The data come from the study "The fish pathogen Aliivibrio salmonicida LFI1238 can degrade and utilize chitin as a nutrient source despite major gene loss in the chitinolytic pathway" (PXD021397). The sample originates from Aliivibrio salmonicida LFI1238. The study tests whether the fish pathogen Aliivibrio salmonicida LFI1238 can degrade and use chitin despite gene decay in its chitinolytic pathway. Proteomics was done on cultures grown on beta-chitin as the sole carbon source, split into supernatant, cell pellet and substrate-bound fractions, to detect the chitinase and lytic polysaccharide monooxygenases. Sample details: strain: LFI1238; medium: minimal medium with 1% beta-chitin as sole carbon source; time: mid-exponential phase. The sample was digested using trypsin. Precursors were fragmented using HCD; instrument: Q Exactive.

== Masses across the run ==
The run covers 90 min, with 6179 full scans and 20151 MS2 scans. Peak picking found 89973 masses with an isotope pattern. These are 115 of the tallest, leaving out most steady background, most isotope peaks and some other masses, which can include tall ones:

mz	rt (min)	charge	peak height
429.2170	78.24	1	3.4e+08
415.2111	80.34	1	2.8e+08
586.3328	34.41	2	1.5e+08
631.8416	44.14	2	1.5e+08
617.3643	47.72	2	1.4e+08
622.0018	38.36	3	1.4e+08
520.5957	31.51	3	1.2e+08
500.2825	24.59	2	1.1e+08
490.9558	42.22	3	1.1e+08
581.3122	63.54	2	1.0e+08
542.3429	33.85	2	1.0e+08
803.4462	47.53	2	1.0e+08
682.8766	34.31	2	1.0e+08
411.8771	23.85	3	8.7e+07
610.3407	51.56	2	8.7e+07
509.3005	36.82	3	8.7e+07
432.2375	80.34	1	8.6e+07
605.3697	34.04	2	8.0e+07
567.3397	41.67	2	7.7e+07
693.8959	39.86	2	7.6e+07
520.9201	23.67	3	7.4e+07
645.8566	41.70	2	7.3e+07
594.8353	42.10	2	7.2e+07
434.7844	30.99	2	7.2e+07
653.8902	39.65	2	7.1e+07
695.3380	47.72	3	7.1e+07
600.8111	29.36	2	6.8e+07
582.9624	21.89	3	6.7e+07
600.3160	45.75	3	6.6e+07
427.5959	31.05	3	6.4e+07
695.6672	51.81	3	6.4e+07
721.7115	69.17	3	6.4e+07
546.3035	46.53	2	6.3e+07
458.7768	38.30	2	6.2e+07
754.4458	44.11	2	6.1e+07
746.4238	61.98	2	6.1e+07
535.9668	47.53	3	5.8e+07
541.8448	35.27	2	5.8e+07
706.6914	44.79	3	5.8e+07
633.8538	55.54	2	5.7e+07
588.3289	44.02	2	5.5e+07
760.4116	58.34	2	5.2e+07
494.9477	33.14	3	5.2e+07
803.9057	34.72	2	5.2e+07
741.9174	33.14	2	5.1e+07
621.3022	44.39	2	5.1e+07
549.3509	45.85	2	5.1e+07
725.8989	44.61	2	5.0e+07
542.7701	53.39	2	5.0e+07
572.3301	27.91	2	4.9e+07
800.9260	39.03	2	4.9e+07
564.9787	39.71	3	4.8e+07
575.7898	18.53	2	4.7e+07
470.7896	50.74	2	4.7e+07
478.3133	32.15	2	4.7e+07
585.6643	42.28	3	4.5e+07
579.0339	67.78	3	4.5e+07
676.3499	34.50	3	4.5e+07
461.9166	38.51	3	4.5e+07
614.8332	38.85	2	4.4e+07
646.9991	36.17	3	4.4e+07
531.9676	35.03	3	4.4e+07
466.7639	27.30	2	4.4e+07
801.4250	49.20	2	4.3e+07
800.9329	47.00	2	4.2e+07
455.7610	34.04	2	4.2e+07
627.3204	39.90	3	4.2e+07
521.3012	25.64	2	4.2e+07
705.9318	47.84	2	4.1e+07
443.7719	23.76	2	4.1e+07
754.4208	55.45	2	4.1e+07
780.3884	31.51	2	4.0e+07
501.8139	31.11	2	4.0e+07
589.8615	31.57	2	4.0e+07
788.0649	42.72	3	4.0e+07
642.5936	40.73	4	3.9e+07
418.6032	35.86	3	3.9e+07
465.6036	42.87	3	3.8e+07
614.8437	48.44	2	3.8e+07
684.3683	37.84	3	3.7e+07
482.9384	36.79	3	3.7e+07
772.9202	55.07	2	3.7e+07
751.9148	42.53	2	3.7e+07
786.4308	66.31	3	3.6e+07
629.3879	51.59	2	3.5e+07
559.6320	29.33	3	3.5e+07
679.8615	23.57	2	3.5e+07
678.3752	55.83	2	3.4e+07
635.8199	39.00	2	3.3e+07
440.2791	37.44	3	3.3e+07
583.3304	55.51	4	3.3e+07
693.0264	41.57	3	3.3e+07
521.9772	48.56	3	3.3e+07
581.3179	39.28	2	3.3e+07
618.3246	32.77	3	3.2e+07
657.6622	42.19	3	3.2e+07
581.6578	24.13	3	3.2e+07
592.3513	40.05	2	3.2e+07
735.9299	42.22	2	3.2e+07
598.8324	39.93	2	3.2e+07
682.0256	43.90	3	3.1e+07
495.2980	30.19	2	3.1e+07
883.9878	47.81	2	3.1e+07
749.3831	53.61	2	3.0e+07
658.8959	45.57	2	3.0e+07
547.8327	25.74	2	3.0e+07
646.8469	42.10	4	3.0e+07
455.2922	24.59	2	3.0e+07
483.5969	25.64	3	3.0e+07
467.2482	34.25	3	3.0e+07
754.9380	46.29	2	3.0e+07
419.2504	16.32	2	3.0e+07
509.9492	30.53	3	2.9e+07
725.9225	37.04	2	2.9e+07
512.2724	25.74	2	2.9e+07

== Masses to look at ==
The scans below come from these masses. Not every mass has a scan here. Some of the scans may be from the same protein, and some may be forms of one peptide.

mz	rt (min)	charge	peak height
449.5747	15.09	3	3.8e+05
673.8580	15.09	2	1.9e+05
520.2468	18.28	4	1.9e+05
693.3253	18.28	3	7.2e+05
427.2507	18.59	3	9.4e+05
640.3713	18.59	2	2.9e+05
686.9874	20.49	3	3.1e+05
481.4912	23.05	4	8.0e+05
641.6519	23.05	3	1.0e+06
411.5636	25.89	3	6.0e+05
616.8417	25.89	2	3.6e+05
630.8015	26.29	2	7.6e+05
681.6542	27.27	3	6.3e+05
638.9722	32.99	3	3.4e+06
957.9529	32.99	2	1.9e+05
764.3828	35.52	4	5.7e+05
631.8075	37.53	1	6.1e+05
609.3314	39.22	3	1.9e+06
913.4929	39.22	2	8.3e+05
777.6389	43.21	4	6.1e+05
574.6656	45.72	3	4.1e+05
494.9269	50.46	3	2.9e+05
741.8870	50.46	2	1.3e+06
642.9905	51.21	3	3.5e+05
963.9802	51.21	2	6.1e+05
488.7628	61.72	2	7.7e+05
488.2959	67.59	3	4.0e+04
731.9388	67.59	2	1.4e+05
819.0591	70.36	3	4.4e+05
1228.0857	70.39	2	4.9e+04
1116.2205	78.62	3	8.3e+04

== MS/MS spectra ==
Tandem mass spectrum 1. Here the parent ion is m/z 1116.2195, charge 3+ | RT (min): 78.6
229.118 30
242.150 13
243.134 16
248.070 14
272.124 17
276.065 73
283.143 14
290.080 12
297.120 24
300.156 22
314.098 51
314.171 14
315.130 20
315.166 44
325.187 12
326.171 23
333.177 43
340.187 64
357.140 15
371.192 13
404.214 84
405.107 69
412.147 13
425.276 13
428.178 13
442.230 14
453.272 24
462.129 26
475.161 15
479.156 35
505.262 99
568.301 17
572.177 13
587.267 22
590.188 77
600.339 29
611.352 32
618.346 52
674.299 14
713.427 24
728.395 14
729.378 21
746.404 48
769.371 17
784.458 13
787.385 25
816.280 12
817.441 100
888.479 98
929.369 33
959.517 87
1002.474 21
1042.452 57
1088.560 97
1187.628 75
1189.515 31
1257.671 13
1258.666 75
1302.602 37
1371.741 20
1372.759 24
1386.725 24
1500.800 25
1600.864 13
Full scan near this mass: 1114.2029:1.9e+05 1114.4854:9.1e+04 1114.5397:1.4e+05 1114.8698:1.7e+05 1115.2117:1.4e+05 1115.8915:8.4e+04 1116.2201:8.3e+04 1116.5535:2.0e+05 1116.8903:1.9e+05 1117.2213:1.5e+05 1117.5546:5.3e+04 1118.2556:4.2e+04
Likeliest peptide: DC[Carbamidomethyl]EGQPELIFIATGSEVELAVEAAAQLTAEGK
Assignment confidence: very strong, 99%
From: Transketolase (tktA, B6EMW0)
Fragment matches: 333.177: y3; 404.214: y4; 505.262: y5; 618.346: y6; 746.404: y7; 817.441: y8; 888.479: y9; 959.517: y10; 1088.560: y11; 1187.628: y12; 1258.666: y13; 1371.741: y14; 1500.800: y15; 276.065: b2; 405.107: b3; 462.129: b4; 590.188: b5; 816.280: b7; 929.369: b8; 1042.452: b9; 1189.515: b10; 1302.602: b11; 315.166: y3-18; 600.339: y6-18; 728.395: y7-18; 729.378: y7-17; 1257.671: y25-17^2; 572.177: b5-18; 248.070: a2; 229.118: int(EV); 242.150: int(QL); 243.134: int(EL); 272.124: int(EAA); 290.080: int(C[Carbamidomethyl]E); 297.120: int(EGQ-18); 300.156: int(AVE); 314.171: int(ELA); 315.130: int(EGQ); 340.187: int(PEL); 371.192: int(AVEA); 453.272: int(PELI); 475.161: int(C[Carbamidomethyl]EGQ); 713.427: int(PELIFI)

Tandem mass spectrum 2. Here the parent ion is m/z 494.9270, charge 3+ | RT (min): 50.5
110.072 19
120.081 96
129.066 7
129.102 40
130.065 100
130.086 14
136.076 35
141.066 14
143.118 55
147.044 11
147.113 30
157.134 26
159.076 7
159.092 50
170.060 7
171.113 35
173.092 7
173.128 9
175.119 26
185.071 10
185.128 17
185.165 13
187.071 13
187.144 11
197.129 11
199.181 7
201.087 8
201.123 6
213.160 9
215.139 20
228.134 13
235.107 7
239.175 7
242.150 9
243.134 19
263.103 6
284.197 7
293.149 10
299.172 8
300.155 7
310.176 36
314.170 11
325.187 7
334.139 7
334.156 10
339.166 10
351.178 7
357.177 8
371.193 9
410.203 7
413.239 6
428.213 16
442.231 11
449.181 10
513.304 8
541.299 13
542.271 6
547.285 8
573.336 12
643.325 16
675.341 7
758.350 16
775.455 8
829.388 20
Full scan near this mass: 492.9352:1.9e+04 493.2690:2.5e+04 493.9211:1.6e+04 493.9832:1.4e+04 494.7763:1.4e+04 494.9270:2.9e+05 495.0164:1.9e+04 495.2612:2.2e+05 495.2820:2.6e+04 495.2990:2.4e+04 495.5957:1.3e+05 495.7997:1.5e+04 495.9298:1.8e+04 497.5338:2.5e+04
Likeliest peptide: VAIEAGIADFWYK
Assignment confidence: very strong, 99%
From: Transketolase (tktA, B6EMW0)
Fragment matches: 147.113: y1; 310.176: y2; 643.325: y4; 758.350: y5; 829.388: y6; 171.113: b2; 284.197: b3; 413.239: b4; 541.299: b6; 129.102: y1-18; 130.086: y1-17; 293.149: y2-17; 143.118: a2; 513.304: a6; 129.066: int(AG); 157.134: int(AI-28); 159.076: int(AD-28); 173.092: int(EA-28); 185.128: int(AI); 187.071: int(AD); 201.087: int(EA); 215.139: int(IE-28); 235.107: int(DF-28); 242.150: int(AGI); 243.134: int(IE); 263.103: int(DF); 300.155: int(IAD); 314.170: int(AIE); 334.139: int(ADF); 334.156: int(FW); 357.177: int(GIAD); 371.193: int(IEAG); 449.181: int(DFW); 120.081: Imm-F; 136.076: Imm-Y; 159.092: Imm-W

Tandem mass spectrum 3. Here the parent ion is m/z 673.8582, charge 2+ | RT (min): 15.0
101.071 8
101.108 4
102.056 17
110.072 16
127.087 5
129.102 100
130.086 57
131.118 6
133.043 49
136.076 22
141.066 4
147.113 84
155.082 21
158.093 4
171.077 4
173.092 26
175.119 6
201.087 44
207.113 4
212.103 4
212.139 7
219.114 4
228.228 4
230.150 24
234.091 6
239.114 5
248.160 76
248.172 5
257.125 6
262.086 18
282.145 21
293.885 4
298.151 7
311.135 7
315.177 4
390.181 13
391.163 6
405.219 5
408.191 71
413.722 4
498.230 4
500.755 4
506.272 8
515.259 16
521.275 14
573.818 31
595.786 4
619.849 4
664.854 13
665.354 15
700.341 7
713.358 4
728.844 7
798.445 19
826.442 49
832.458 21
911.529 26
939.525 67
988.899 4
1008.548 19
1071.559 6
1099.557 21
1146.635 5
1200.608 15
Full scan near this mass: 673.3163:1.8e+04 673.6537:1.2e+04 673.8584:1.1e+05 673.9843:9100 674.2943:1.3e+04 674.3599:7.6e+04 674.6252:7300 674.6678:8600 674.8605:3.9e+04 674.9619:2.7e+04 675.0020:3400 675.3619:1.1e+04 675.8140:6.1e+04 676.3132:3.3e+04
Likeliest peptide: AETGRPTLIC[Carbamidomethyl]TK
Assignment confidence: very strong, 99%
From: Transketolase (tktA, B6EMW0)
Fragment matches: 147.113: y1; 248.160: y2; 408.191: y3; 521.275: y4; 832.458: y7; 1146.635: y10; 573.818: y10^2; 201.087: b2; 515.259: b5; 713.358: b7; 826.442: b8; 413.722: b8^2; 939.525: b9; 1099.557: b10; 1200.608: b11; 129.102: y1-18; 130.086: y1-17; 230.150: y2-18; 390.181: y3-18; 391.163: y3-17; 498.230: b5-17; 173.092: a2; 798.445: a8; 911.529: a9; 1071.559: a10; 664.854: precursor-18^2; 234.091: int(C[Carbamidomethyl]T-28); 262.086: int(C[Carbamidomethyl]T); 315.177: int(TGR); 101.108: Imm-K; 102.056: Imm-E; 133.043: Imm-C(cam); 665.354: precursor-18^2+i

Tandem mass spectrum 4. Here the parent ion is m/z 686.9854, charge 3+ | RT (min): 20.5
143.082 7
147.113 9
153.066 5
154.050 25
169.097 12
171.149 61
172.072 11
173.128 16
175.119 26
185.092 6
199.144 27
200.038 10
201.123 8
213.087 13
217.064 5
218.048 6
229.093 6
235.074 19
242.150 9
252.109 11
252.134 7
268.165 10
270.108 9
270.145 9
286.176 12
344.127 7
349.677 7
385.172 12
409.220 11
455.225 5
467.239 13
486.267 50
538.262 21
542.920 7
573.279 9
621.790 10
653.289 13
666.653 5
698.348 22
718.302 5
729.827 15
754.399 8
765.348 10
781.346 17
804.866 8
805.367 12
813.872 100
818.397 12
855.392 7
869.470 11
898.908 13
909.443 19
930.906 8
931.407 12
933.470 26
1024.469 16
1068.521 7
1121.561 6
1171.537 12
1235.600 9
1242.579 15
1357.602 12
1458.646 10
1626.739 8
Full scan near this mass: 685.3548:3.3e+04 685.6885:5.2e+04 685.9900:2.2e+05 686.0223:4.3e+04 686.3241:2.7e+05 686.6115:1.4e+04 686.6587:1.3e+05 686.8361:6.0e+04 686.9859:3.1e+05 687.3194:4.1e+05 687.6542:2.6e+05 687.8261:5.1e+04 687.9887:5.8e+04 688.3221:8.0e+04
Likeliest peptide: VVSM[Oxidation]PATDAFDKQDEAYR
Assignment confidence: very strong, 99%
From: Transketolase (tktA, B6EMW0)
Fragment matches: 175.119: y1; 409.220: y3; 538.262: y4; 653.289: y5; 781.346: y6; 909.443: y7; 455.225: y7^2; 1024.469: y8; 1171.537: y9; 1242.579: y10; 621.790: y10^2; 1357.602: y11; 1458.646: y12; 729.827: y12^2; 765.348: y13^2; 1626.739: y14; 813.872: y14^2; 930.906: y16^2; 199.144: b2; 286.176: b3; 804.866: y14-18^2; 805.367: y14-17^2; 898.908: y16-64^2; 268.165: b3-18; 171.149: a2; 169.097: int(PA); 217.064: int(SM[Oxidation]-18); 235.074: int(SM[Oxidation]); 252.134: int(PAT-18); 270.145: int(PAT); 385.172: int(PATD); 931.407: y16^2+i

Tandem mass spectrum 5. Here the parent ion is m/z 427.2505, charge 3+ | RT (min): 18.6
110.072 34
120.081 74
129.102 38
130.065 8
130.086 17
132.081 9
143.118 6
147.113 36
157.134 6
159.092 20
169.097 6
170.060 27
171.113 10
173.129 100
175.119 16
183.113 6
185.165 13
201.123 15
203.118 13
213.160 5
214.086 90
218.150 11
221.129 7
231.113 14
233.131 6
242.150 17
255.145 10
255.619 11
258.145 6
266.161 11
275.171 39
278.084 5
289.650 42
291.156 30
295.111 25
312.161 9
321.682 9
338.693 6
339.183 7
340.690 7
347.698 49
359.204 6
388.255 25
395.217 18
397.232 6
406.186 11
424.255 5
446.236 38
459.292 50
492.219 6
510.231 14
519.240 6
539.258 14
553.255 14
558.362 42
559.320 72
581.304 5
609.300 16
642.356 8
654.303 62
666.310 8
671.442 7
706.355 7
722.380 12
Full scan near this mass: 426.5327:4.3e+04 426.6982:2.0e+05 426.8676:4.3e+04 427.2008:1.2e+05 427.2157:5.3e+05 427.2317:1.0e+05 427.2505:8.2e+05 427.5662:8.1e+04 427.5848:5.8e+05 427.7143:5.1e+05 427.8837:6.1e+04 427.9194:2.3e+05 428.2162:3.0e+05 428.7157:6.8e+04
Likeliest peptide: HKEDVLVALGAK
Assignment confidence: very strong, 99%
From: Multidrug DMT transporter permease (VSAL_I0676, B6EGE5)
Fragment matches: 147.113: y1; 218.150: y2; 275.171: y3; 388.255: y4; 459.292: y5; 558.362: y6; 671.442: y7; 266.161: b2; 510.231: b4; 255.619: b4^2; 609.300: b5; 722.380: b6; 129.102: y1-18; 130.086: y1-17; 201.123: y2-17; 258.145: y3-17; 492.219: b4-18; 581.304: a5; 242.150: int(ALG); 110.072: Imm-H

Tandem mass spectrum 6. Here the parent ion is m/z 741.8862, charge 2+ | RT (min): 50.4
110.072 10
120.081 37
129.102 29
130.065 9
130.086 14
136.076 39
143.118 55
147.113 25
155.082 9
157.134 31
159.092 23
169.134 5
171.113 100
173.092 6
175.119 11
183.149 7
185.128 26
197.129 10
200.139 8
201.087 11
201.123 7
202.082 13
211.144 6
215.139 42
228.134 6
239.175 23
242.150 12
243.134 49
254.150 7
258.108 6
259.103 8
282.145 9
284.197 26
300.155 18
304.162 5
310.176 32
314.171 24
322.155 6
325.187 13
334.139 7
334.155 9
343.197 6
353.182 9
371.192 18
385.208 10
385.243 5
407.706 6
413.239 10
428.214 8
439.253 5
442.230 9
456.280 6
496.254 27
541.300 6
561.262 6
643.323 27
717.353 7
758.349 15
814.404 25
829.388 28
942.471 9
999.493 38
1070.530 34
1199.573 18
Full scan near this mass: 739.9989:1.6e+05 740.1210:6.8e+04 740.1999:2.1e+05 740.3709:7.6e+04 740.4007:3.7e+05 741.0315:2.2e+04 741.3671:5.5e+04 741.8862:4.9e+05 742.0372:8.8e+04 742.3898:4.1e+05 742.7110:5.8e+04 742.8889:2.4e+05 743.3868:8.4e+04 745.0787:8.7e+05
Same neutral mass as scan 2, at another charge and at about the same time. Shared peaks include scan 2's b3, b4, b6, y1, y2, y4, y5 and y6.
Likeliest peptide: VAIEAGIADFWYK
Assignment confidence: very strong, 99%
From: Transketolase (tktA, B6EMW0)
Fragment matches: 147.113: y1; 310.176: y2; 496.254: y3; 643.323: y4; 758.349: y5; 829.388: y6; 942.471: y7; 999.493: y8; 1070.530: y9; 1199.573: y10; 171.113: b2; 284.197: b3; 413.239: b4; 541.300: b6; 129.102: y1-18; 130.086: y1-17; 143.118: a2; 385.243: a4; 157.134: int(AI-28); 173.092: int(EA-28); 185.128: int(AI); 201.087: int(EA); 215.139: int(IE-28); 242.150: int(AGI); 243.134: int(IE); 258.108: int(EAG); 300.155: int(IAD); 314.171: int(AIE); 334.139: int(ADF); 334.155: int(FW); 371.192: int(IEAG); 385.208: int(AIEA); 120.081: Imm-F; 136.076: Imm-Y; 159.092: Imm-W

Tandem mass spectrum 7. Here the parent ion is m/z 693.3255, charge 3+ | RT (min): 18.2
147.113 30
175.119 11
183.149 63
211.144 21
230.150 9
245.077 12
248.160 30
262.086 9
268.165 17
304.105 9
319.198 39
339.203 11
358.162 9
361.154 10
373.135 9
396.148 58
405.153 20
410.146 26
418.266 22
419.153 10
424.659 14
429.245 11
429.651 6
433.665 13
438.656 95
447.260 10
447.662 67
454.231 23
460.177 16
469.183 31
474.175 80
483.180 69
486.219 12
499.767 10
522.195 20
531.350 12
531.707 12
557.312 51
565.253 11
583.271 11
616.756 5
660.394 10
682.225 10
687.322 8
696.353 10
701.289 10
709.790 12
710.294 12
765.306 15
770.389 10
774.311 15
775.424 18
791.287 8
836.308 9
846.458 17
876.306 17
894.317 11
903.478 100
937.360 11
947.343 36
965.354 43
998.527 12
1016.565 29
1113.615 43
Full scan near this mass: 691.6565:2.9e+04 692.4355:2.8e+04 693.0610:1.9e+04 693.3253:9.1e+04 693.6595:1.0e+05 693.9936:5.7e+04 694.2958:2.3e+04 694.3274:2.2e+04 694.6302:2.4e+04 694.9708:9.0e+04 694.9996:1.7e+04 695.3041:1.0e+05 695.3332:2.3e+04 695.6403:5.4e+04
Likeliest peptide: EGTHDC[Carbamidomethyl]HGAPLGADEIVATK
Assignment confidence: very strong, 99%
From: Transketolase (tktA, B6EMW0)
Fragment matches: 147.113: y1; 248.160: y2; 319.198: y3; 418.266: y4; 531.350: y5; 660.394: y6; 775.424: y7; 846.458: y8; 903.478: y9; 1016.565: y10; 1113.615: y11; 557.312: y11^2; 419.153: b7^2; 894.317: b8; 447.662: b8^2; 965.354: b9; 483.180: b9^2; 531.707: b10^2; 616.756: b12^2; 709.790: b14^2; 774.311: b15^2; 230.150: y2-18; 522.195: b5-18; 682.225: b6-18; 410.146: b7-18^2; 876.306: b8-18; 438.656: b8-18^2; 947.343: b9-18; 474.175: b9-18^2; 765.306: b15-18^2; 937.360: a9; 687.322: precursor-18^3; 183.149: int(PL-28); 211.144: int(PL); 245.077: int(DE); 268.165: int(PLG); 339.203: int(GAPL); 358.162: int(DEI); 373.135: int(GADE); 454.231: int(PLGAD); 583.271: int(PLGADE); 710.294: b14^2+i

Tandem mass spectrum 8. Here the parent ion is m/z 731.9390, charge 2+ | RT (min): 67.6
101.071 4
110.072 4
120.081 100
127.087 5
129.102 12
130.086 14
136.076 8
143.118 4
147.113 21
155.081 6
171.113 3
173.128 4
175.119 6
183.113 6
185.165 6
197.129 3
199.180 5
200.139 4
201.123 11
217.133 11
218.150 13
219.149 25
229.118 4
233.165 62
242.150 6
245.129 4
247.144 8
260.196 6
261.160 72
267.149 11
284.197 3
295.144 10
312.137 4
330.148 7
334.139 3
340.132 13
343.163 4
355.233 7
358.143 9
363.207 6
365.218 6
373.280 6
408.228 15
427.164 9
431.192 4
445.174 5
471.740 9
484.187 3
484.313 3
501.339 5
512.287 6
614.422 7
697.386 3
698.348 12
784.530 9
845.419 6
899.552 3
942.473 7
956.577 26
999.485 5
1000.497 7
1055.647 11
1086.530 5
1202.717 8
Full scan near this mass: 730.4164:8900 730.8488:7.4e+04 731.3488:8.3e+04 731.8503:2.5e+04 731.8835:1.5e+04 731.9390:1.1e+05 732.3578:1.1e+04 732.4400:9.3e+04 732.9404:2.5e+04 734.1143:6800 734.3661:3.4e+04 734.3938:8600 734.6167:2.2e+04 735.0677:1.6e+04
Likeliest peptide: IFFVGDGILQLLK
Assignment confidence: very strong, 99%
From: Protein TusC homolog (dsrF, B6EPR3)
Fragment matches: 147.113: y1; 260.196: y2; 373.280: y3; 501.339: y4; 614.422: y5; 784.530: y7; 899.552: y8; 956.577: y9; 1055.647: y10; 1202.717: y11; 261.160: b2; 408.228: b3; 129.102: y1-18; 130.086: y1-17; 484.313: y4-17; 233.165: a2; 143.118: int(GI-28); 171.113: int(GI); 219.149: int(FV-28); 242.150: int(LQ); 247.144: int(FV); 267.149: int(FF-28); 284.197: int(GIL); 295.144: int(FF); 343.163: int(GDGI); 355.233: int(ILQ); 101.071: Imm-Q; 120.081: Imm-F
Apparently also in the isolation window: C[Carbamidomethyl]TISGPFGEFFAK, charge 2, m/z 730.85; its peaks: 218.150: y2; 365.218: y3; 512.287: y4; 698.348: y6; 845.419: y7; 942.473: y8; 1086.530: y10

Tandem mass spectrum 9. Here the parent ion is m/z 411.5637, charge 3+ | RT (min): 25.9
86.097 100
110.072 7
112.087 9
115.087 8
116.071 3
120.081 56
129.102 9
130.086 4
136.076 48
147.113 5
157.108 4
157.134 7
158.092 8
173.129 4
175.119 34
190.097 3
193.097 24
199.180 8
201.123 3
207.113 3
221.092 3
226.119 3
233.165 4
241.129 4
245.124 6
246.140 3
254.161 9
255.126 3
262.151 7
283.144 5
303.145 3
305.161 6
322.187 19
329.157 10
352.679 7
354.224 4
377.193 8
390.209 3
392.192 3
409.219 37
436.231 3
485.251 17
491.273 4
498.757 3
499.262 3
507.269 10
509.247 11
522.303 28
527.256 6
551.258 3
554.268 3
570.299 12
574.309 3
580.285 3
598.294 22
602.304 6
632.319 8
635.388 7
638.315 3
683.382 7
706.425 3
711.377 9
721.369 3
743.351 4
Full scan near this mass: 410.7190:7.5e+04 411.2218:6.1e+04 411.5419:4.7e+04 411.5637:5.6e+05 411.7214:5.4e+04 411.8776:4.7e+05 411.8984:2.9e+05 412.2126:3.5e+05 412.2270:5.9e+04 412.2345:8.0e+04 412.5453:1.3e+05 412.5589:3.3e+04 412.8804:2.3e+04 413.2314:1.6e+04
Likeliest peptide: RDGPTALIFSR
Assignment confidence: very strong, 99%
From: Transketolase (tktA, B6EMW0)
Fragment matches: 175.119: y1; 262.151: y2; 409.219: y3; 522.303: y4; 635.388: y5; 706.425: y6; 329.157: b3; 527.256: b5; 598.294: b6; 711.377: b7; 157.108: y1-18; 158.092: y1-17; 245.124: y2-17; 392.192: y3-17; 509.247: b5-18; 255.126: b5-18^2; 580.285: b6-18; 499.262: a5; 570.299: a6; 683.382: a7; 86.097: Imm-L/I; 112.087: Imm-R-17; 120.081: Imm-F
Apparently also in the isolation window: GYRPQFYFR, charge 3, m/z 411.88; its peaks: 221.092: b2; 322.187: y2; 377.193: b3; 485.251: y3; 602.304: b5; 632.319: y4

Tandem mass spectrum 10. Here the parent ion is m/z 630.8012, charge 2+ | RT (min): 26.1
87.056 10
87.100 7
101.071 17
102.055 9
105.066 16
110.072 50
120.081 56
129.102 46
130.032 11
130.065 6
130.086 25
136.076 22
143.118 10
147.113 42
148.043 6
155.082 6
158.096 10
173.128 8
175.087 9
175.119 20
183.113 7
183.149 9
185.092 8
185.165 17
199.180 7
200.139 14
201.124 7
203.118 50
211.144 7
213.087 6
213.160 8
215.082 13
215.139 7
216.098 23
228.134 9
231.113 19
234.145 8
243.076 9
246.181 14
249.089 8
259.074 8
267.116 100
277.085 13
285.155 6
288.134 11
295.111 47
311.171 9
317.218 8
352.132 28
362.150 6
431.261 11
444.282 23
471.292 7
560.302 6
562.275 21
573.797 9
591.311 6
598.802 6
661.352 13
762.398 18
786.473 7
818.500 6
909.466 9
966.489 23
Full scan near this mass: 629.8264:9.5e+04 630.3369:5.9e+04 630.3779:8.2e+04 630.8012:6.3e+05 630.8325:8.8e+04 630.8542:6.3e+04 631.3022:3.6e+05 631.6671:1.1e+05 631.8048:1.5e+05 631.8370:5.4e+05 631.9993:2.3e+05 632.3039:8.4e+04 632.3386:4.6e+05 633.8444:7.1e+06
Likeliest peptide: M[Oxidation]FGFTTENAVK
Assignment confidence: very strong, 99%
From: Transketolase (tktA, B6EMW0)
Fragment matches: 147.113: y1; 246.181: y2; 317.218: y3; 431.261: y4; 560.302: y5; 661.352: y6; 762.398: y7; 909.466: y8; 966.489: y9; 295.111: b2; 352.132: b3; 129.102: y1-18; 130.086: y1-17; 231.113: b2-64; 288.134: b3-64; 267.116: a2; 598.802: precursor-64^2; 285.155: int(NAV); 87.056: Imm-N; 102.055: Imm-E; 120.081: Imm-F

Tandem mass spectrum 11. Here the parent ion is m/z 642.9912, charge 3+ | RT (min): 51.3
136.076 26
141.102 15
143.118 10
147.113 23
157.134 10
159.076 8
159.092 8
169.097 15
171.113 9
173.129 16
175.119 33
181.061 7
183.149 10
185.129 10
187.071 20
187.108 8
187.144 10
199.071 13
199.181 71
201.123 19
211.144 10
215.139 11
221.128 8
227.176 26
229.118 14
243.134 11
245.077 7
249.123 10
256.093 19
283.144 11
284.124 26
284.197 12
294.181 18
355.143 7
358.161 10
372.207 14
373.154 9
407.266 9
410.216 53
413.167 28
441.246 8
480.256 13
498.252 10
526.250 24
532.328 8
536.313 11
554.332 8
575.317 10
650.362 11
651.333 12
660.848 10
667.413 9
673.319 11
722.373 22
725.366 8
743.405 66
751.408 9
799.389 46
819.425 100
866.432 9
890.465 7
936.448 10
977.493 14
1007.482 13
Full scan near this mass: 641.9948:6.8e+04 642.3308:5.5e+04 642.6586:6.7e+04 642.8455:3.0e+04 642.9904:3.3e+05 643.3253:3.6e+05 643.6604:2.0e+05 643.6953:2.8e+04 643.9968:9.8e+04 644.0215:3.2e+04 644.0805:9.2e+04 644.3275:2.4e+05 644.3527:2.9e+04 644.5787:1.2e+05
Likeliest peptide: IIGMTTFGESAPADELFK
Assignment confidence: very strong, 99%
From: Transketolase (tktA, B6EMW0)
Fragment matches: 147.113: y1; 294.181: y2; 407.266: y3; 536.313: y4; 651.333: y5; 722.373: y6; 819.425: y7; 410.216: y7^2; 890.465: y8; 977.493: y9; 227.176: b2; 284.197: b3; 199.181: a2; 284.124: int(PAD); 358.161: int(DEL); 413.167: int(PADE); 526.250: int(PADEL); 673.319: int(PADELF)

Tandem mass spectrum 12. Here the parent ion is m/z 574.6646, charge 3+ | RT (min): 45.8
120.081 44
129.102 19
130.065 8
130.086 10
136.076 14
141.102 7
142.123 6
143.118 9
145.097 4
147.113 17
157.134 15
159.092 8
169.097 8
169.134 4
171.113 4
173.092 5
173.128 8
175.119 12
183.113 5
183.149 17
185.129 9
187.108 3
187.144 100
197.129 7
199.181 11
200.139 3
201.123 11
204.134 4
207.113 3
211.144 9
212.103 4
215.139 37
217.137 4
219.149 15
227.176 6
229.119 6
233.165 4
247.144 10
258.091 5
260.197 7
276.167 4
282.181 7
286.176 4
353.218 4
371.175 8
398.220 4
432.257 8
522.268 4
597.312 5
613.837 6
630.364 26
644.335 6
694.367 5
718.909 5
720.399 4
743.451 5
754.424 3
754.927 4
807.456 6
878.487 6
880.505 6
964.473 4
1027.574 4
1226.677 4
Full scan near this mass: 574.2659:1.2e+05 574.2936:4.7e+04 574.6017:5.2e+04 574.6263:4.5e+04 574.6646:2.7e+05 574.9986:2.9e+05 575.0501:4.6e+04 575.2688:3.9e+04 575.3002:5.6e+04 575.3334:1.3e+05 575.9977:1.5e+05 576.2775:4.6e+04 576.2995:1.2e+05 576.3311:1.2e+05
Likeliest peptide: TIAPIAQFHIPC[Carbamidomethyl]LIK
Assignment confidence: very strong, 99%
From: Bifunctional aspartokinase/homoserine dehydrogenase (thrA, B6EKY8)
Fragment matches: 147.113: y1; 260.197: y2; 187.144: y3^2; 630.364: y5; 743.451: y6; 880.505: y7; 1027.574: y8; 1226.677: y10; 613.837: y10^2; 718.909: y12^2; 754.424: y13^2; 215.139: b2; 286.176: b3; 129.102: y1-18; 130.086: y1-17; 197.129: b2-18; 141.102: int(AP-28); 157.134: int(IA-28); 169.097: int(AP); 183.149: int(PI-28); 185.129: int(IA); 199.181: int(LI-28); 211.144: int(PI); 227.176: int(LI); 258.091: int(PC[Carbamidomethyl]); 282.181: int(IAP); 353.218: int(APIA); 371.175: int(IPC[Carbamidomethyl]); 398.220: int(FHI); 694.367: int(PIAQFH); 120.081: Imm-F; 754.927: y13^2+i

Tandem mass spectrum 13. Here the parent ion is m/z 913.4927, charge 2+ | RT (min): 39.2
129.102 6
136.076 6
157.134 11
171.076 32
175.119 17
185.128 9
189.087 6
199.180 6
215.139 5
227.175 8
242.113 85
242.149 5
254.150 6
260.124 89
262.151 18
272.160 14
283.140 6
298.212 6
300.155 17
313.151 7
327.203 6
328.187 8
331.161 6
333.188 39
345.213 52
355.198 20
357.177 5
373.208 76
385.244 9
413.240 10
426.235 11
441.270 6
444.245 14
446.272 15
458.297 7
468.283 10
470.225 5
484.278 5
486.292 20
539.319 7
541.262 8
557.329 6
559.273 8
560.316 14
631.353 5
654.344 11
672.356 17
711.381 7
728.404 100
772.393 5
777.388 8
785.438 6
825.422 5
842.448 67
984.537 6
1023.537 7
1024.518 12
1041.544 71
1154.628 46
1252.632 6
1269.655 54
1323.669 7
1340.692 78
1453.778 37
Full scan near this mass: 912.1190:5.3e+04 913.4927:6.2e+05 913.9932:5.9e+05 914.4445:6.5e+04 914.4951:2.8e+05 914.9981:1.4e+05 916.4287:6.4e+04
Likeliest peptide: TSAIIADLQANPANIASR
Assignment confidence: very strong, 99%
From: Transketolase (tktA, B6EMW0)
Fragment matches: 175.119: y1; 262.151: y2; 333.188: y3; 446.272: y4; 560.316: y5; 631.353: y6; 728.404: y7; 842.448: y8; 1041.544: y10; 1154.628: y11; 1269.655: y12; 1340.692: y13; 1453.778: y14; 189.087: b2; 260.124: b3; 373.208: b4; 486.292: b5; 557.329: b6; 672.356: b7; 785.438: b8; 984.537: b10; 711.381: y7-17; 825.422: y8-17; 1023.537: y10-18; 1024.518: y10-17; 1252.632: y12-17; 1323.669: y13-17; 171.076: b2-18; 242.113: b3-18; 355.198: b4-18; 468.283: b5-18; 539.319: b6-18; 654.344: b7-18; 345.213: a4; 458.297: a5; 157.134: int(AI-28); 185.128: int(AI); 199.180: int(II-28); 227.175: int(II); 242.149: int(LQ); 254.150: int(SAI-18); 272.160: int(SAI); 283.140: int(ANP); 298.212: int(AII); 300.155: int(IAD); 357.177: int(DLQ); 385.244: int(SAII); 413.240: int(IIAD)

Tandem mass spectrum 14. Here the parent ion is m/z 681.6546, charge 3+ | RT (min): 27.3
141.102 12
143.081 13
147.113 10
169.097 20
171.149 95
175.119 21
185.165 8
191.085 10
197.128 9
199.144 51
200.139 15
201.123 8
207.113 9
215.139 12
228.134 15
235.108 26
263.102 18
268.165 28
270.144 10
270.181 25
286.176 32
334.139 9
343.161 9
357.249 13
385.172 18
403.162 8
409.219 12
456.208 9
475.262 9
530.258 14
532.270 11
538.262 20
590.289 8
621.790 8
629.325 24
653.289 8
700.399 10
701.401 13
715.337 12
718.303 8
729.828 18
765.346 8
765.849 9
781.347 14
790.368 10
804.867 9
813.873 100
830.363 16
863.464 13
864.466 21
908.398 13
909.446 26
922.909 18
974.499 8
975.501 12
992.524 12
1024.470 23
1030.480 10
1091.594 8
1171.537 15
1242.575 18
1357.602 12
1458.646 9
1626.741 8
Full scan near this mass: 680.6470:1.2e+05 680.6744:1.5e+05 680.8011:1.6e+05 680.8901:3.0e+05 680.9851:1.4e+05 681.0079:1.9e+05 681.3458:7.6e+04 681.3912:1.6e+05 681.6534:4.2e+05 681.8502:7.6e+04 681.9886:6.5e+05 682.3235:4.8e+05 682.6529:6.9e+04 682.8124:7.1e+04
Relative to scan 4, the neutral mass is about 15.99 Da lighter. Shared peaks include scan 4's y10, y10^2, y11, y12, y12^2, y13^2, y14 and y14^2. Shifted by that mass, divided by the ion's charge: scan 4's y16^2 to 922.909.
Likeliest peptide: VVSMPATDAFDKQDEAYR
Assignment confidence: very strong, 99%
From: Transketolase (tktA, B6EMW0)
Fragment matches: 175.119: y1; 409.219: y3; 538.262: y4; 653.289: y5; 781.347: y6; 909.446: y7; 1024.470: y8; 1171.537: y9; 1242.575: y10; 621.790: y10^2; 1357.602: y11; 1458.646: y12; 729.828: y12^2; 765.346: y13^2; 1626.741: y14; 813.873: y14^2; 922.909: y16^2; 199.144: b2; 286.176: b3; 804.867: y14-18^2; 268.165: b3-18; 171.149: a2; 141.102: int(PA-28); 169.097: int(PA); 207.113: int(AY-28); 235.108: int(AY); 263.102: int(FD); 270.144: int(PAT); 334.139: int(DAF); 385.172: int(PATD); 456.208: int(PATDA); 765.849: y13^2+i
Apparently also in the isolation window: GVIVQYGGQTPLK, charge 2, m/z 680.39; its peaks: 147.113: y1; 270.181: b3; 357.249: y3; 700.399: y7; 863.464: y8

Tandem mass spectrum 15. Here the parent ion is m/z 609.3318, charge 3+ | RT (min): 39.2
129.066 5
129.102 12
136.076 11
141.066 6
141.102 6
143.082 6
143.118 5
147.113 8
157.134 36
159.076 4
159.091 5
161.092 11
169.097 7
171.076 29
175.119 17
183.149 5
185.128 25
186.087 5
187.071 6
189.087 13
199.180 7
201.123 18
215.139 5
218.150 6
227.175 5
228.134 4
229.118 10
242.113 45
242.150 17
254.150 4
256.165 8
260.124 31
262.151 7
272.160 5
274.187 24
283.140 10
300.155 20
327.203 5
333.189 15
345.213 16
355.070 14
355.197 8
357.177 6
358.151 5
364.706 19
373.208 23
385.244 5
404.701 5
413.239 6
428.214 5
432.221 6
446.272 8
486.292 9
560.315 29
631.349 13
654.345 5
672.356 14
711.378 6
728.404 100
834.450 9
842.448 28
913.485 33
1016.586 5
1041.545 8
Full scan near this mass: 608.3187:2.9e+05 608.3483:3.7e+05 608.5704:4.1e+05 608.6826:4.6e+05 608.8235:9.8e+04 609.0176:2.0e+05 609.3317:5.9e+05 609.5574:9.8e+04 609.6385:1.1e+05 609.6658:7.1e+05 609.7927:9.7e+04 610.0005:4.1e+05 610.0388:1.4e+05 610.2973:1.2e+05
The same neutral mass as scan 13, at another charge and at about the same time. The peaks in common include that scan's y2, y3, y4, y5, y6, y7, y8 and y10.
Likeliest peptide: TSAIIADLQANPANIASR
Assignment confidence: very strong, 99%
From: Transketolase (tktA, B6EMW0)
Fragment matches: 175.119: y1; 262.151: y2; 333.189: y3; 446.272: y4; 560.315: y5; 631.349: y6; 728.404: y7; 364.706: y7^2; 842.448: y8; 1041.545: y10; 189.087: b2; 260.124: b3; 373.208: b4; 486.292: b5; 672.356: b7; 711.378: y7-17; 171.076: b2-18; 242.113: b3-18; 355.197: b4-18; 654.345: b7-18; 161.092: a2; 345.213: a4; 141.066: int(SA-18); 141.102: int(PA-28); 157.134: int(AI-28); 159.076: int(SA); 169.097: int(PA); 185.128: int(AI); 186.087: int(AN); 187.071: int(AD); 199.180: int(II-28); 201.123: int(DL-28); 227.175: int(II); 228.134: int(NI); 229.118: int(DL); 242.150: int(LQ); 254.150: int(SAI-18); 272.160: int(SAI); 283.140: int(ANP); 300.155: int(IAD); 357.177: int(DLQ); 385.244: int(SAII); 413.239: int(IIAD); 428.214: int(ADLQ)

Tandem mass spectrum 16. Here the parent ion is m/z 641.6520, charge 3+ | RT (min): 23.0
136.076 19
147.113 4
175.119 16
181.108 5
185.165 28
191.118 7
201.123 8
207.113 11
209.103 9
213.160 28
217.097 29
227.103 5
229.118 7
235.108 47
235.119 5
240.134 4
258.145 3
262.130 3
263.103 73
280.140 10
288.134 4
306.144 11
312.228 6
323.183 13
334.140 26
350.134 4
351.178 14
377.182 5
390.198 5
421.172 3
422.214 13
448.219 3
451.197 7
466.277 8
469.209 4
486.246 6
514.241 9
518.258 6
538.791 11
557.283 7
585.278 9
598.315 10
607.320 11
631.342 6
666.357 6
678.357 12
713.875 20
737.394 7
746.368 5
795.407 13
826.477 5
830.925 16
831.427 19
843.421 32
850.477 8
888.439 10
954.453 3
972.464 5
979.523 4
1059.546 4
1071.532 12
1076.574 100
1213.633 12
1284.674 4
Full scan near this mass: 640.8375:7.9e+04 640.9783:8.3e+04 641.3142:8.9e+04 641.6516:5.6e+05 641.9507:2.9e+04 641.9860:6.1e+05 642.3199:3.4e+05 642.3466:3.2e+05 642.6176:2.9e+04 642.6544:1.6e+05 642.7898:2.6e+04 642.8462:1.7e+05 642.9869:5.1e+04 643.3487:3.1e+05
Likeliest peptide: FDAYAAAHPELAAEYKR
Assignment confidence: very strong, 99%
From: Transketolase (tktA, B6EMW0)
Fragment matches: 175.119: y1; 466.277: y3; 666.357: y5; 737.394: y6; 850.477: y7; 979.523: y8; 1076.574: y9; 538.791: y9^2; 1213.633: y10; 607.320: y10^2; 1284.674: y11; 678.357: y12^2; 713.875: y13^2; 795.407: y14^2; 830.925: y15^2; 888.439: y16^2; 263.103: b2; 334.140: b3; 1059.546: y9-17; 598.315: y10-18^2; 235.108: a2; 306.144: a3; 181.108: int(AH-28); 209.103: int(AH); 227.103: int(PE); 235.119: int(HP); 280.140: int(AAH); 350.134: int(DAY); 351.178: int(AAAH); 377.182: int(AYAA); 421.172: int(DAYA); 136.076: Imm-Y; 831.427: y15^2+i

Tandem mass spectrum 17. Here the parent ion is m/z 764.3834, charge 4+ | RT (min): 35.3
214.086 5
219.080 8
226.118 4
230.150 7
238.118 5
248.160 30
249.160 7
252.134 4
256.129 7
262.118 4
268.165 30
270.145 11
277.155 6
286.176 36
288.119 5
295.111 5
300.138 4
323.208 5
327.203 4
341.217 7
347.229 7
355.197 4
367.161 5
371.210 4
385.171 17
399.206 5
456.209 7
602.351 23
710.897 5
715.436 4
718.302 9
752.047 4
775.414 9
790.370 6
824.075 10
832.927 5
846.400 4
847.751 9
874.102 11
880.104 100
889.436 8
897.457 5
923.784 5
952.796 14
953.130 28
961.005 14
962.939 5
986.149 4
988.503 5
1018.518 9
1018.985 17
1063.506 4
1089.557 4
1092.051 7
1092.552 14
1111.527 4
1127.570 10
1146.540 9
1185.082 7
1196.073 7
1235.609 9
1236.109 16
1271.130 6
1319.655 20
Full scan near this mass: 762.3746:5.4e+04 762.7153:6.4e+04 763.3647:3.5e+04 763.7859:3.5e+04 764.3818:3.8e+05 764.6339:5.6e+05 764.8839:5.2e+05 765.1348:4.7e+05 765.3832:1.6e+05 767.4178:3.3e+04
Compared with scan 14, this peptide measures about 1011.56 Da heavier. Recurring here: that scan's b3. Moved by the same mass, divided by the ion's charge: that scan's y10^2 to 1127.570 (y20^2 here), y12^2 to 1235.609 (y22^2 here), y13^2 to 1271.130 (y23^2 here), y14^2 to 1319.655 (y24^2 here).
Likeliest peptide: VVSMPATDAFDKQDEAYRESVLPSAVTK
Assignment confidence: very strong, 99%
From: Transketolase (tktA, B6EMW0)
Fragment matches: 248.160: y2; 347.229: y3; 602.351: y6; 715.436: y7; 710.897: y13^2; 775.414: y14^2; 832.927: y15^2; 961.005: y17^2; 1018.518: y18^2; 1092.051: y19^2; 1127.570: y20^2; 752.047: y20^3; 1185.082: y21^2; 1235.609: y22^2; 824.075: y22^3; 1271.130: y23^2; 847.751: y23^3; 1319.655: y24^2; 880.104: y24^3; 923.784: y25^3; 952.796: y26^3; 286.176: b3; 230.150: y2-18; 268.165: b3-18; 399.206: b4-18; 219.080: int(SM); 238.118: int(PSA-18); 252.134: int(PAT-18); 256.129: int(PSA); 270.145: int(PAT); 288.119: int(ATD); 300.138: int(MPA); 355.197: int(PSAV); 385.171: int(PATD); 456.209: int(PATDA); 953.130: y26^3+i; 1092.552: y19^2+i; 1236.109: y22^2+i

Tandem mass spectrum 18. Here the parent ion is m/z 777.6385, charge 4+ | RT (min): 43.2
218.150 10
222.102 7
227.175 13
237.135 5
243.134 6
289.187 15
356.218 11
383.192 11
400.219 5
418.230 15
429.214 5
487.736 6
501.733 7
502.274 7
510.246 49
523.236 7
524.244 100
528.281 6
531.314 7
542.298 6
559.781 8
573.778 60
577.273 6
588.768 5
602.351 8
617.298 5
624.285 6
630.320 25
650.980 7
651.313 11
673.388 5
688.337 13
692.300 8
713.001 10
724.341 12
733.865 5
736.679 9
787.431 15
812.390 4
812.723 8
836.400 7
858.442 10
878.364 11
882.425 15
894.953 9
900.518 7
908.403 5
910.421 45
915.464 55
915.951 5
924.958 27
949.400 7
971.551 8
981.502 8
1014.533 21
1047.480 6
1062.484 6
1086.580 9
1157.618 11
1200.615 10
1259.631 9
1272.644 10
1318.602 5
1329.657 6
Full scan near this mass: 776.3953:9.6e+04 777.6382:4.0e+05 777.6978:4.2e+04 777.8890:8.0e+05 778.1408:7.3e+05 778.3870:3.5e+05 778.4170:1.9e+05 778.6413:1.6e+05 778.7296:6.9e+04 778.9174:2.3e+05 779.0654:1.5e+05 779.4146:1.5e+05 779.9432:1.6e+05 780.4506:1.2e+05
Likeliest peptide: RFEAYGWHVIPAVDGHDADAINAAIEAAK
Assignment confidence: very strong, 99%
From: Transketolase (tktA, B6EMW0)
Fragment matches: 218.150: y2; 289.187: y3; 418.230: y4; 531.314: y5; 602.351: y6; 673.388: y7; 787.431: y8; 900.518: y9; 971.551: y10; 1086.580: y11; 1157.618: y12; 1272.644: y13; 733.865: y15^2; 924.958: y19^2; 981.502: y20^2; 724.341: b6; 910.421: b7; 1047.480: b8; 524.244: b8^2; 573.778: b9^2; 1259.631: b10; 630.320: b10^2; 650.980: b17^3; 713.001: b19^3; 736.679: b20^3; 812.390: b22^3; 400.219: y4-18; 915.951: y19-18^2; 1329.657: y26-17^2; 882.425: a7; 237.135: int(HV); 243.134: int(IE); 383.192: int(PAVD); 577.273: int(PAVDGH); 651.313: b17^3+i; 812.723: b22^3+i
Apparently also in the isolation window: ILEWVGGIADQAQR, charge 2, m/z 778.42; its peaks: 227.175: b2; 356.218: b3; 502.274: y4; 542.298: b4; 617.298: y5; 688.337: y6; 858.442: y8; 915.464: y9; 1014.533: y10; 1200.615: y11

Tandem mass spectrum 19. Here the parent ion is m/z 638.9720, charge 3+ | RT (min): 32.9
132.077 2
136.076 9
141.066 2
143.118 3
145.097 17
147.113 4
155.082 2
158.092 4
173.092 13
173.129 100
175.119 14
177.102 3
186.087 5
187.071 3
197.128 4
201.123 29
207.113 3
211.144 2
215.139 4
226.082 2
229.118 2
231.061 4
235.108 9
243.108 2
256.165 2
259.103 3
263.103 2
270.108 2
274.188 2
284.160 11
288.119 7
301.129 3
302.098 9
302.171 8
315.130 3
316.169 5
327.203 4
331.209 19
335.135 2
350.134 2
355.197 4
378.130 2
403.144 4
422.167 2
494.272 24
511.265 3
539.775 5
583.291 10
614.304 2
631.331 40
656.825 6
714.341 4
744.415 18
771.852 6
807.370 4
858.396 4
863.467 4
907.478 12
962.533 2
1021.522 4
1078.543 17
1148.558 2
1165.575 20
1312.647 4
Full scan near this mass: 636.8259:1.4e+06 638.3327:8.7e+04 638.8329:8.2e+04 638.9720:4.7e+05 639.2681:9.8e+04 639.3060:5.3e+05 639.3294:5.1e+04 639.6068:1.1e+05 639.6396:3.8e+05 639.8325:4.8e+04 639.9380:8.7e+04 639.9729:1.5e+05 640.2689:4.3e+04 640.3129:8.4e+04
Likeliest peptide: SLTADDFSGNYIHYGVR
Assignment confidence: very strong, 99%
From: Transketolase (tktA, B6EMW0)
Fragment matches: 175.119: y1; 274.188: y2; 331.209: y3; 494.272: y4; 631.331: y5; 316.169: y5^2; 744.415: y6; 907.478: y7; 1021.522: y8; 511.265: y8^2; 1078.543: y9; 539.775: y9^2; 1165.575: y10; 583.291: y10^2; 1312.647: y11; 656.825: y11^2; 714.341: y12^2; 771.852: y13^2; 807.370: y14^2; 201.123: b2; 302.171: b3; 158.092: y1-17; 614.304: y5-17; 1148.558: y10-17; 284.160: b3-18; 355.197: b4-18; 173.129: a2; 145.097: int(TA-28); 155.082: int(TA-18); 173.092: int(TA); 187.071: int(AD); 197.128: int(LT-18); 207.113: int(FS-28); 215.139: int(LT); 231.061: int(DD); 235.108: int(FS); 259.103: int(SGN); 263.103: int(DF); 270.108: int(TAD-18); 288.119: int(TAD); 301.129: int(HY); 302.098: int(ADD); 335.135: int(GNY); 350.134: int(DFS); 378.130: int(DDF); 403.144: int(TADD); 422.167: int(SGNY); 136.076: Imm-Y

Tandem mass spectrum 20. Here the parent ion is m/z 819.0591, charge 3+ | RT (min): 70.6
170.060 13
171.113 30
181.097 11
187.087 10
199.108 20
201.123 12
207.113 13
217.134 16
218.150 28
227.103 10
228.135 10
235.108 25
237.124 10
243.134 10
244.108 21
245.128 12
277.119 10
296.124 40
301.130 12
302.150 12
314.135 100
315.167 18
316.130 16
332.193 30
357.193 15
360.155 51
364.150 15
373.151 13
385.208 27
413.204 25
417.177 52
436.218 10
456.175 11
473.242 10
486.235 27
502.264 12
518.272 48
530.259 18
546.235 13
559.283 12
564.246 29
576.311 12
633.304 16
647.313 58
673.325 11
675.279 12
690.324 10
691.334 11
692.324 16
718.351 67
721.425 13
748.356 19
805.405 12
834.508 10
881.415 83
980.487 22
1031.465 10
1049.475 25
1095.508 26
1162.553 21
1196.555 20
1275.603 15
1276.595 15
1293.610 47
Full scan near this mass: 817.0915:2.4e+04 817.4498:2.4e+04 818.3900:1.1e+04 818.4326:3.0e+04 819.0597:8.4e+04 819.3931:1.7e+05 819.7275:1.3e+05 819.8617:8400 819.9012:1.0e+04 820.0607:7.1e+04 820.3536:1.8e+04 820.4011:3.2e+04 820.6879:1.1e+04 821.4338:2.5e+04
Likeliest peptide: LGWEFGPFDIPTDVYAEWNAK
Assignment confidence: very strong, 99%
From: Transketolase (tktA, B6EMW0)
Fragment matches: 218.150: y2; 332.193: y3; 518.272: y4; 647.313: y5; 718.351: y6; 881.415: y7; 980.487: y8; 1095.508: y9; 1196.555: y10; 1293.610: y11; 171.113: b2; 357.193: b3; 486.235: b4; 633.304: b5; 690.324: b6; 1049.475: b9; 1162.553: b10; 201.123: y2-17; 315.167: y3-17; 1275.603: y11-18; 1276.595: y11-17; 1031.465: b9-18; 181.097: int(PT-18); 199.108: int(PT); 207.113: int(YA-28); 217.134: int(PF-28); 235.108: int(YA); 244.108: int(GW); 245.128: int(PF); 277.119: int(EF); 296.124: int(PTD-18); 301.130: int(WN); 302.150: int(FGP); 314.135: int(PTD); 316.130: int(WE); 360.155: int(PFD); 364.150: int(YAE); 373.151: int(GWE); 413.204: int(PTDV); 417.177: int(GPFD); 473.242: int(PFDI)

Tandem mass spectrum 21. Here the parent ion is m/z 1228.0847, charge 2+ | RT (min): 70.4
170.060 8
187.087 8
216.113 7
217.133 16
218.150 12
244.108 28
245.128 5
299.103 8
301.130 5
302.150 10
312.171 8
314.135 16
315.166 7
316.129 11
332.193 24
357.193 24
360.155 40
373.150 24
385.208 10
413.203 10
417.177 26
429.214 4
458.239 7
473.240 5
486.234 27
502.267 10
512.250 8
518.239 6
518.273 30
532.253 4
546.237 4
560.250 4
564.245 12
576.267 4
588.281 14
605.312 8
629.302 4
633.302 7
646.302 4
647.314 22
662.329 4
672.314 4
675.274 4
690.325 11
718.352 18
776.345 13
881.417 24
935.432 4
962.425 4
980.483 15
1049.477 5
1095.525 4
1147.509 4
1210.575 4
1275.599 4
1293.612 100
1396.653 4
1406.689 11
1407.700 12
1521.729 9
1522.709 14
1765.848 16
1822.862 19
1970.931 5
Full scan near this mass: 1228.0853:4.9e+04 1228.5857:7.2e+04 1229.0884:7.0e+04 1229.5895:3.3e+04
Same neutral mass as scan 20, in a different charge state and at about the same time. Shared peaks include scan 20's y2, y3, y4, y5, y6, y7, y8 and y11.
Likeliest peptide: LGWEFGPFDIPTDVYAEWNAK
Assignment confidence: very strong, 99%
From: Transketolase (tktA, B6EMW0)
Fragment matches: 218.150: y2; 332.193: y3; 518.273: y4; 647.314: y5; 718.352: y6; 881.417: y7; 980.483: y8; 1293.612: y11; 1406.689: y12; 1521.729: y13; 1765.848: y15; 1822.862: y16; 357.193: b3; 486.234: b4; 633.302: b5; 690.325: b6; 1049.477: b9; 315.166: y3-17; 629.302: y5-18; 1275.599: y11-18; 672.314: b6-18; 458.239: a4; 605.312: a5; 662.329: a6; 216.113: int(GW-28); 217.133: int(PF-28); 244.108: int(GW); 245.128: int(PF); 301.130: int(WN); 302.150: int(FGP); 314.135: int(PTD); 316.129: int(WE); 360.155: int(PFD); 373.150: int(GWE); 413.203: int(PTDV); 417.177: int(GPFD); 473.240: int(PFDI); 576.267: int(PTDVY); 1407.700: y12+i

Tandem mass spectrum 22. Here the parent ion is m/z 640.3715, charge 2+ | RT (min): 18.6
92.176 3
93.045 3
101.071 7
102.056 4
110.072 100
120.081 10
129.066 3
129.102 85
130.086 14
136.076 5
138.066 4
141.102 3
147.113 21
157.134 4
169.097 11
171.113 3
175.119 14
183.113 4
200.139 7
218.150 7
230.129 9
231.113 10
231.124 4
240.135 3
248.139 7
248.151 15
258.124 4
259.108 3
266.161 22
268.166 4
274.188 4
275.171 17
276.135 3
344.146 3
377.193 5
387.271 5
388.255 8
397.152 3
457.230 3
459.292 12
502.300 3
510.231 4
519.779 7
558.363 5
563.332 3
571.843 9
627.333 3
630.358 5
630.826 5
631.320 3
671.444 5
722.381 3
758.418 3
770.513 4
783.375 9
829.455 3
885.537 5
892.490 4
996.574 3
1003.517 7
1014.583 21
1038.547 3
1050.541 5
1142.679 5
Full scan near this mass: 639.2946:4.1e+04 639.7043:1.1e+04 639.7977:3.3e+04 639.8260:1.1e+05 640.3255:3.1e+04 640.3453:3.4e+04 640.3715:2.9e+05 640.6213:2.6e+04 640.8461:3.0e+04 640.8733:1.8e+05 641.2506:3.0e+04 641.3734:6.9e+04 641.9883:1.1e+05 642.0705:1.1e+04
Same neutral mass as scan 5, at another charge and at about the same time. The peaks in common include scan 5's b6, y1, y2, y3, y4, y5, y6 and y7.
Likeliest peptide: HKEDVLVALGAK
Assignment confidence: very strong, 99%
From: Multidrug DMT transporter permease (VSAL_I0676, B6EGE5)
Fragment matches: 147.113: y1; 218.150: y2; 275.171: y3; 388.255: y4; 459.292: y5; 558.363: y6; 671.444: y7; 770.513: y8; 885.537: y9; 1014.583: y10; 1142.679: y11; 571.843: y11^2; 266.161: b2; 510.231: b4; 722.381: b6; 892.490: b8; 129.102: y1-18; 130.086: y1-17; 200.139: y2-18; 996.574: y10-18; 563.332: y11-17^2; 248.151: b2-18; 377.193: b3-18; 101.071: int(GA-28); 129.066: int(GA); 171.113: int(VA); 344.146: int(EDV); 457.230: int(EDVL); 102.056: Imm-E; 110.072: Imm-H

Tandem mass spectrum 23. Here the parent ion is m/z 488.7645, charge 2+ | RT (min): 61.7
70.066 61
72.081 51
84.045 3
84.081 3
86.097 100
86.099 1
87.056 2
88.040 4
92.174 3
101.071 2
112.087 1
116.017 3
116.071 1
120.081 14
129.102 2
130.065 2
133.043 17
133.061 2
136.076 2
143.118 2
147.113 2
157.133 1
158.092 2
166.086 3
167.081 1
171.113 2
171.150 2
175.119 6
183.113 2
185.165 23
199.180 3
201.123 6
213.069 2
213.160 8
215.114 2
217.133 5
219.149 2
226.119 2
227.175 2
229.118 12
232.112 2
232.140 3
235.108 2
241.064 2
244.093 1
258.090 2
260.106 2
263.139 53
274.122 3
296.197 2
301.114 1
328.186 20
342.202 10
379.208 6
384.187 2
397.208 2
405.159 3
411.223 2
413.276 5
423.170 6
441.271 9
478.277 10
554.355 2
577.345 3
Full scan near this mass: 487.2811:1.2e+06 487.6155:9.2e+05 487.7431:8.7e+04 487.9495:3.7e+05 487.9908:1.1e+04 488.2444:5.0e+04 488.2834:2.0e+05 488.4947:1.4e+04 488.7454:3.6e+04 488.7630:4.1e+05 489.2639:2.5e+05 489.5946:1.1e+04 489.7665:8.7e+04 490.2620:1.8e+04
Likeliest peptide: no peptide assigned

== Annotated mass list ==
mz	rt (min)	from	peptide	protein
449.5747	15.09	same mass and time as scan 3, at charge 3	AETGRPTLIC[Carbamidomethyl]TK	tktA
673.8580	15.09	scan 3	AETGRPTLIC[Carbamidomethyl]TK	tktA
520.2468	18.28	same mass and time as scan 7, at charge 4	EGTHDC[Carbamidomethyl]HGAPLGADEIVATK	tktA
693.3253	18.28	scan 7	EGTHDC[Carbamidomethyl]HGAPLGADEIVATK	tktA
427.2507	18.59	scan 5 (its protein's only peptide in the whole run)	HKEDVLVALGAK	Multidrug DMT transporter permease (B6EGE5) (rests on one peptide)
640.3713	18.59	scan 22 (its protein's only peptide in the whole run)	HKEDVLVALGAK	Multidrug DMT transporter permease (B6EGE5) (rests on one peptide)
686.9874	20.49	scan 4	VVSM[Oxidation]PATDAFDKQDEAYR	tktA
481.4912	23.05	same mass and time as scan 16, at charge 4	FDAYAAAHPELAAEYKR	tktA
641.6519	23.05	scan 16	FDAYAAAHPELAAEYKR	tktA
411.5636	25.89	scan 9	RDGPTALIFSR	tktA
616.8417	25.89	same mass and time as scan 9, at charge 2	RDGPTALIFSR	tktA
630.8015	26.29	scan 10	M[Oxidation]FGFTTENAVK	tktA
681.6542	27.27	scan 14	VVSMPATDAFDKQDEAYR	tktA
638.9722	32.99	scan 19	SLTADDFSGNYIHYGVR	tktA
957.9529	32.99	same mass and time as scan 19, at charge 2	SLTADDFSGNYIHYGVR	tktA
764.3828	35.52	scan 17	VVSMPATDAFDKQDEAYRESVLPSAVTK	tktA
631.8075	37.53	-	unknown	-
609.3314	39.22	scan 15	TSAIIADLQANPANIASR	tktA
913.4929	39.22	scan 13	TSAIIADLQANPANIASR	tktA
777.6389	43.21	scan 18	RFEAYGWHVIPAVDGHDADAINAAIEAAK	tktA
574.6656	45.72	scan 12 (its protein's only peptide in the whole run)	TIAPIAQFHIPC[Carbamidomethyl]LIK	thrA (rests on one peptide)
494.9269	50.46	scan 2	VAIEAGIADFWYK	tktA
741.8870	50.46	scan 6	VAIEAGIADFWYK	tktA
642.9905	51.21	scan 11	IIGMTTFGESAPADELFK	tktA
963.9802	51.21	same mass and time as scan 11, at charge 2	IIGMTTFGESAPADELFK	tktA
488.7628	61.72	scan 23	unknown	-
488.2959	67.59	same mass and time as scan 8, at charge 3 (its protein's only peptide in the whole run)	IFFVGDGILQLLK	dsrF (rests on one peptide)
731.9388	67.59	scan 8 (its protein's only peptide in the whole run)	IFFVGDGILQLLK	dsrF (rests on one peptide)
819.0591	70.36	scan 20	LGWEFGPFDIPTDVYAEWNAK	tktA
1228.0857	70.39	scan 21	LGWEFGPFDIPTDVYAEWNAK	tktA
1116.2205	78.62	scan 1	DC[Carbamidomethyl]EGQPELIFIATGSEVELAVEAAAQLTAEGK	tktA

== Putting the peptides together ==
- Scans 1, 2, 3, 4, 6, 7, 9, 10, 11, 13, 14, 15, 16, 17, 18, 19, 20 and 21: 14 peptides of Transketolase (tktA, B6EMW0). These scans cover residues 204-244, 255-274, 277-297, 311-327, 341-358, 395-411, 511-521, 546-577, 581-608, 610-622 and 630-658 of its 665 residues.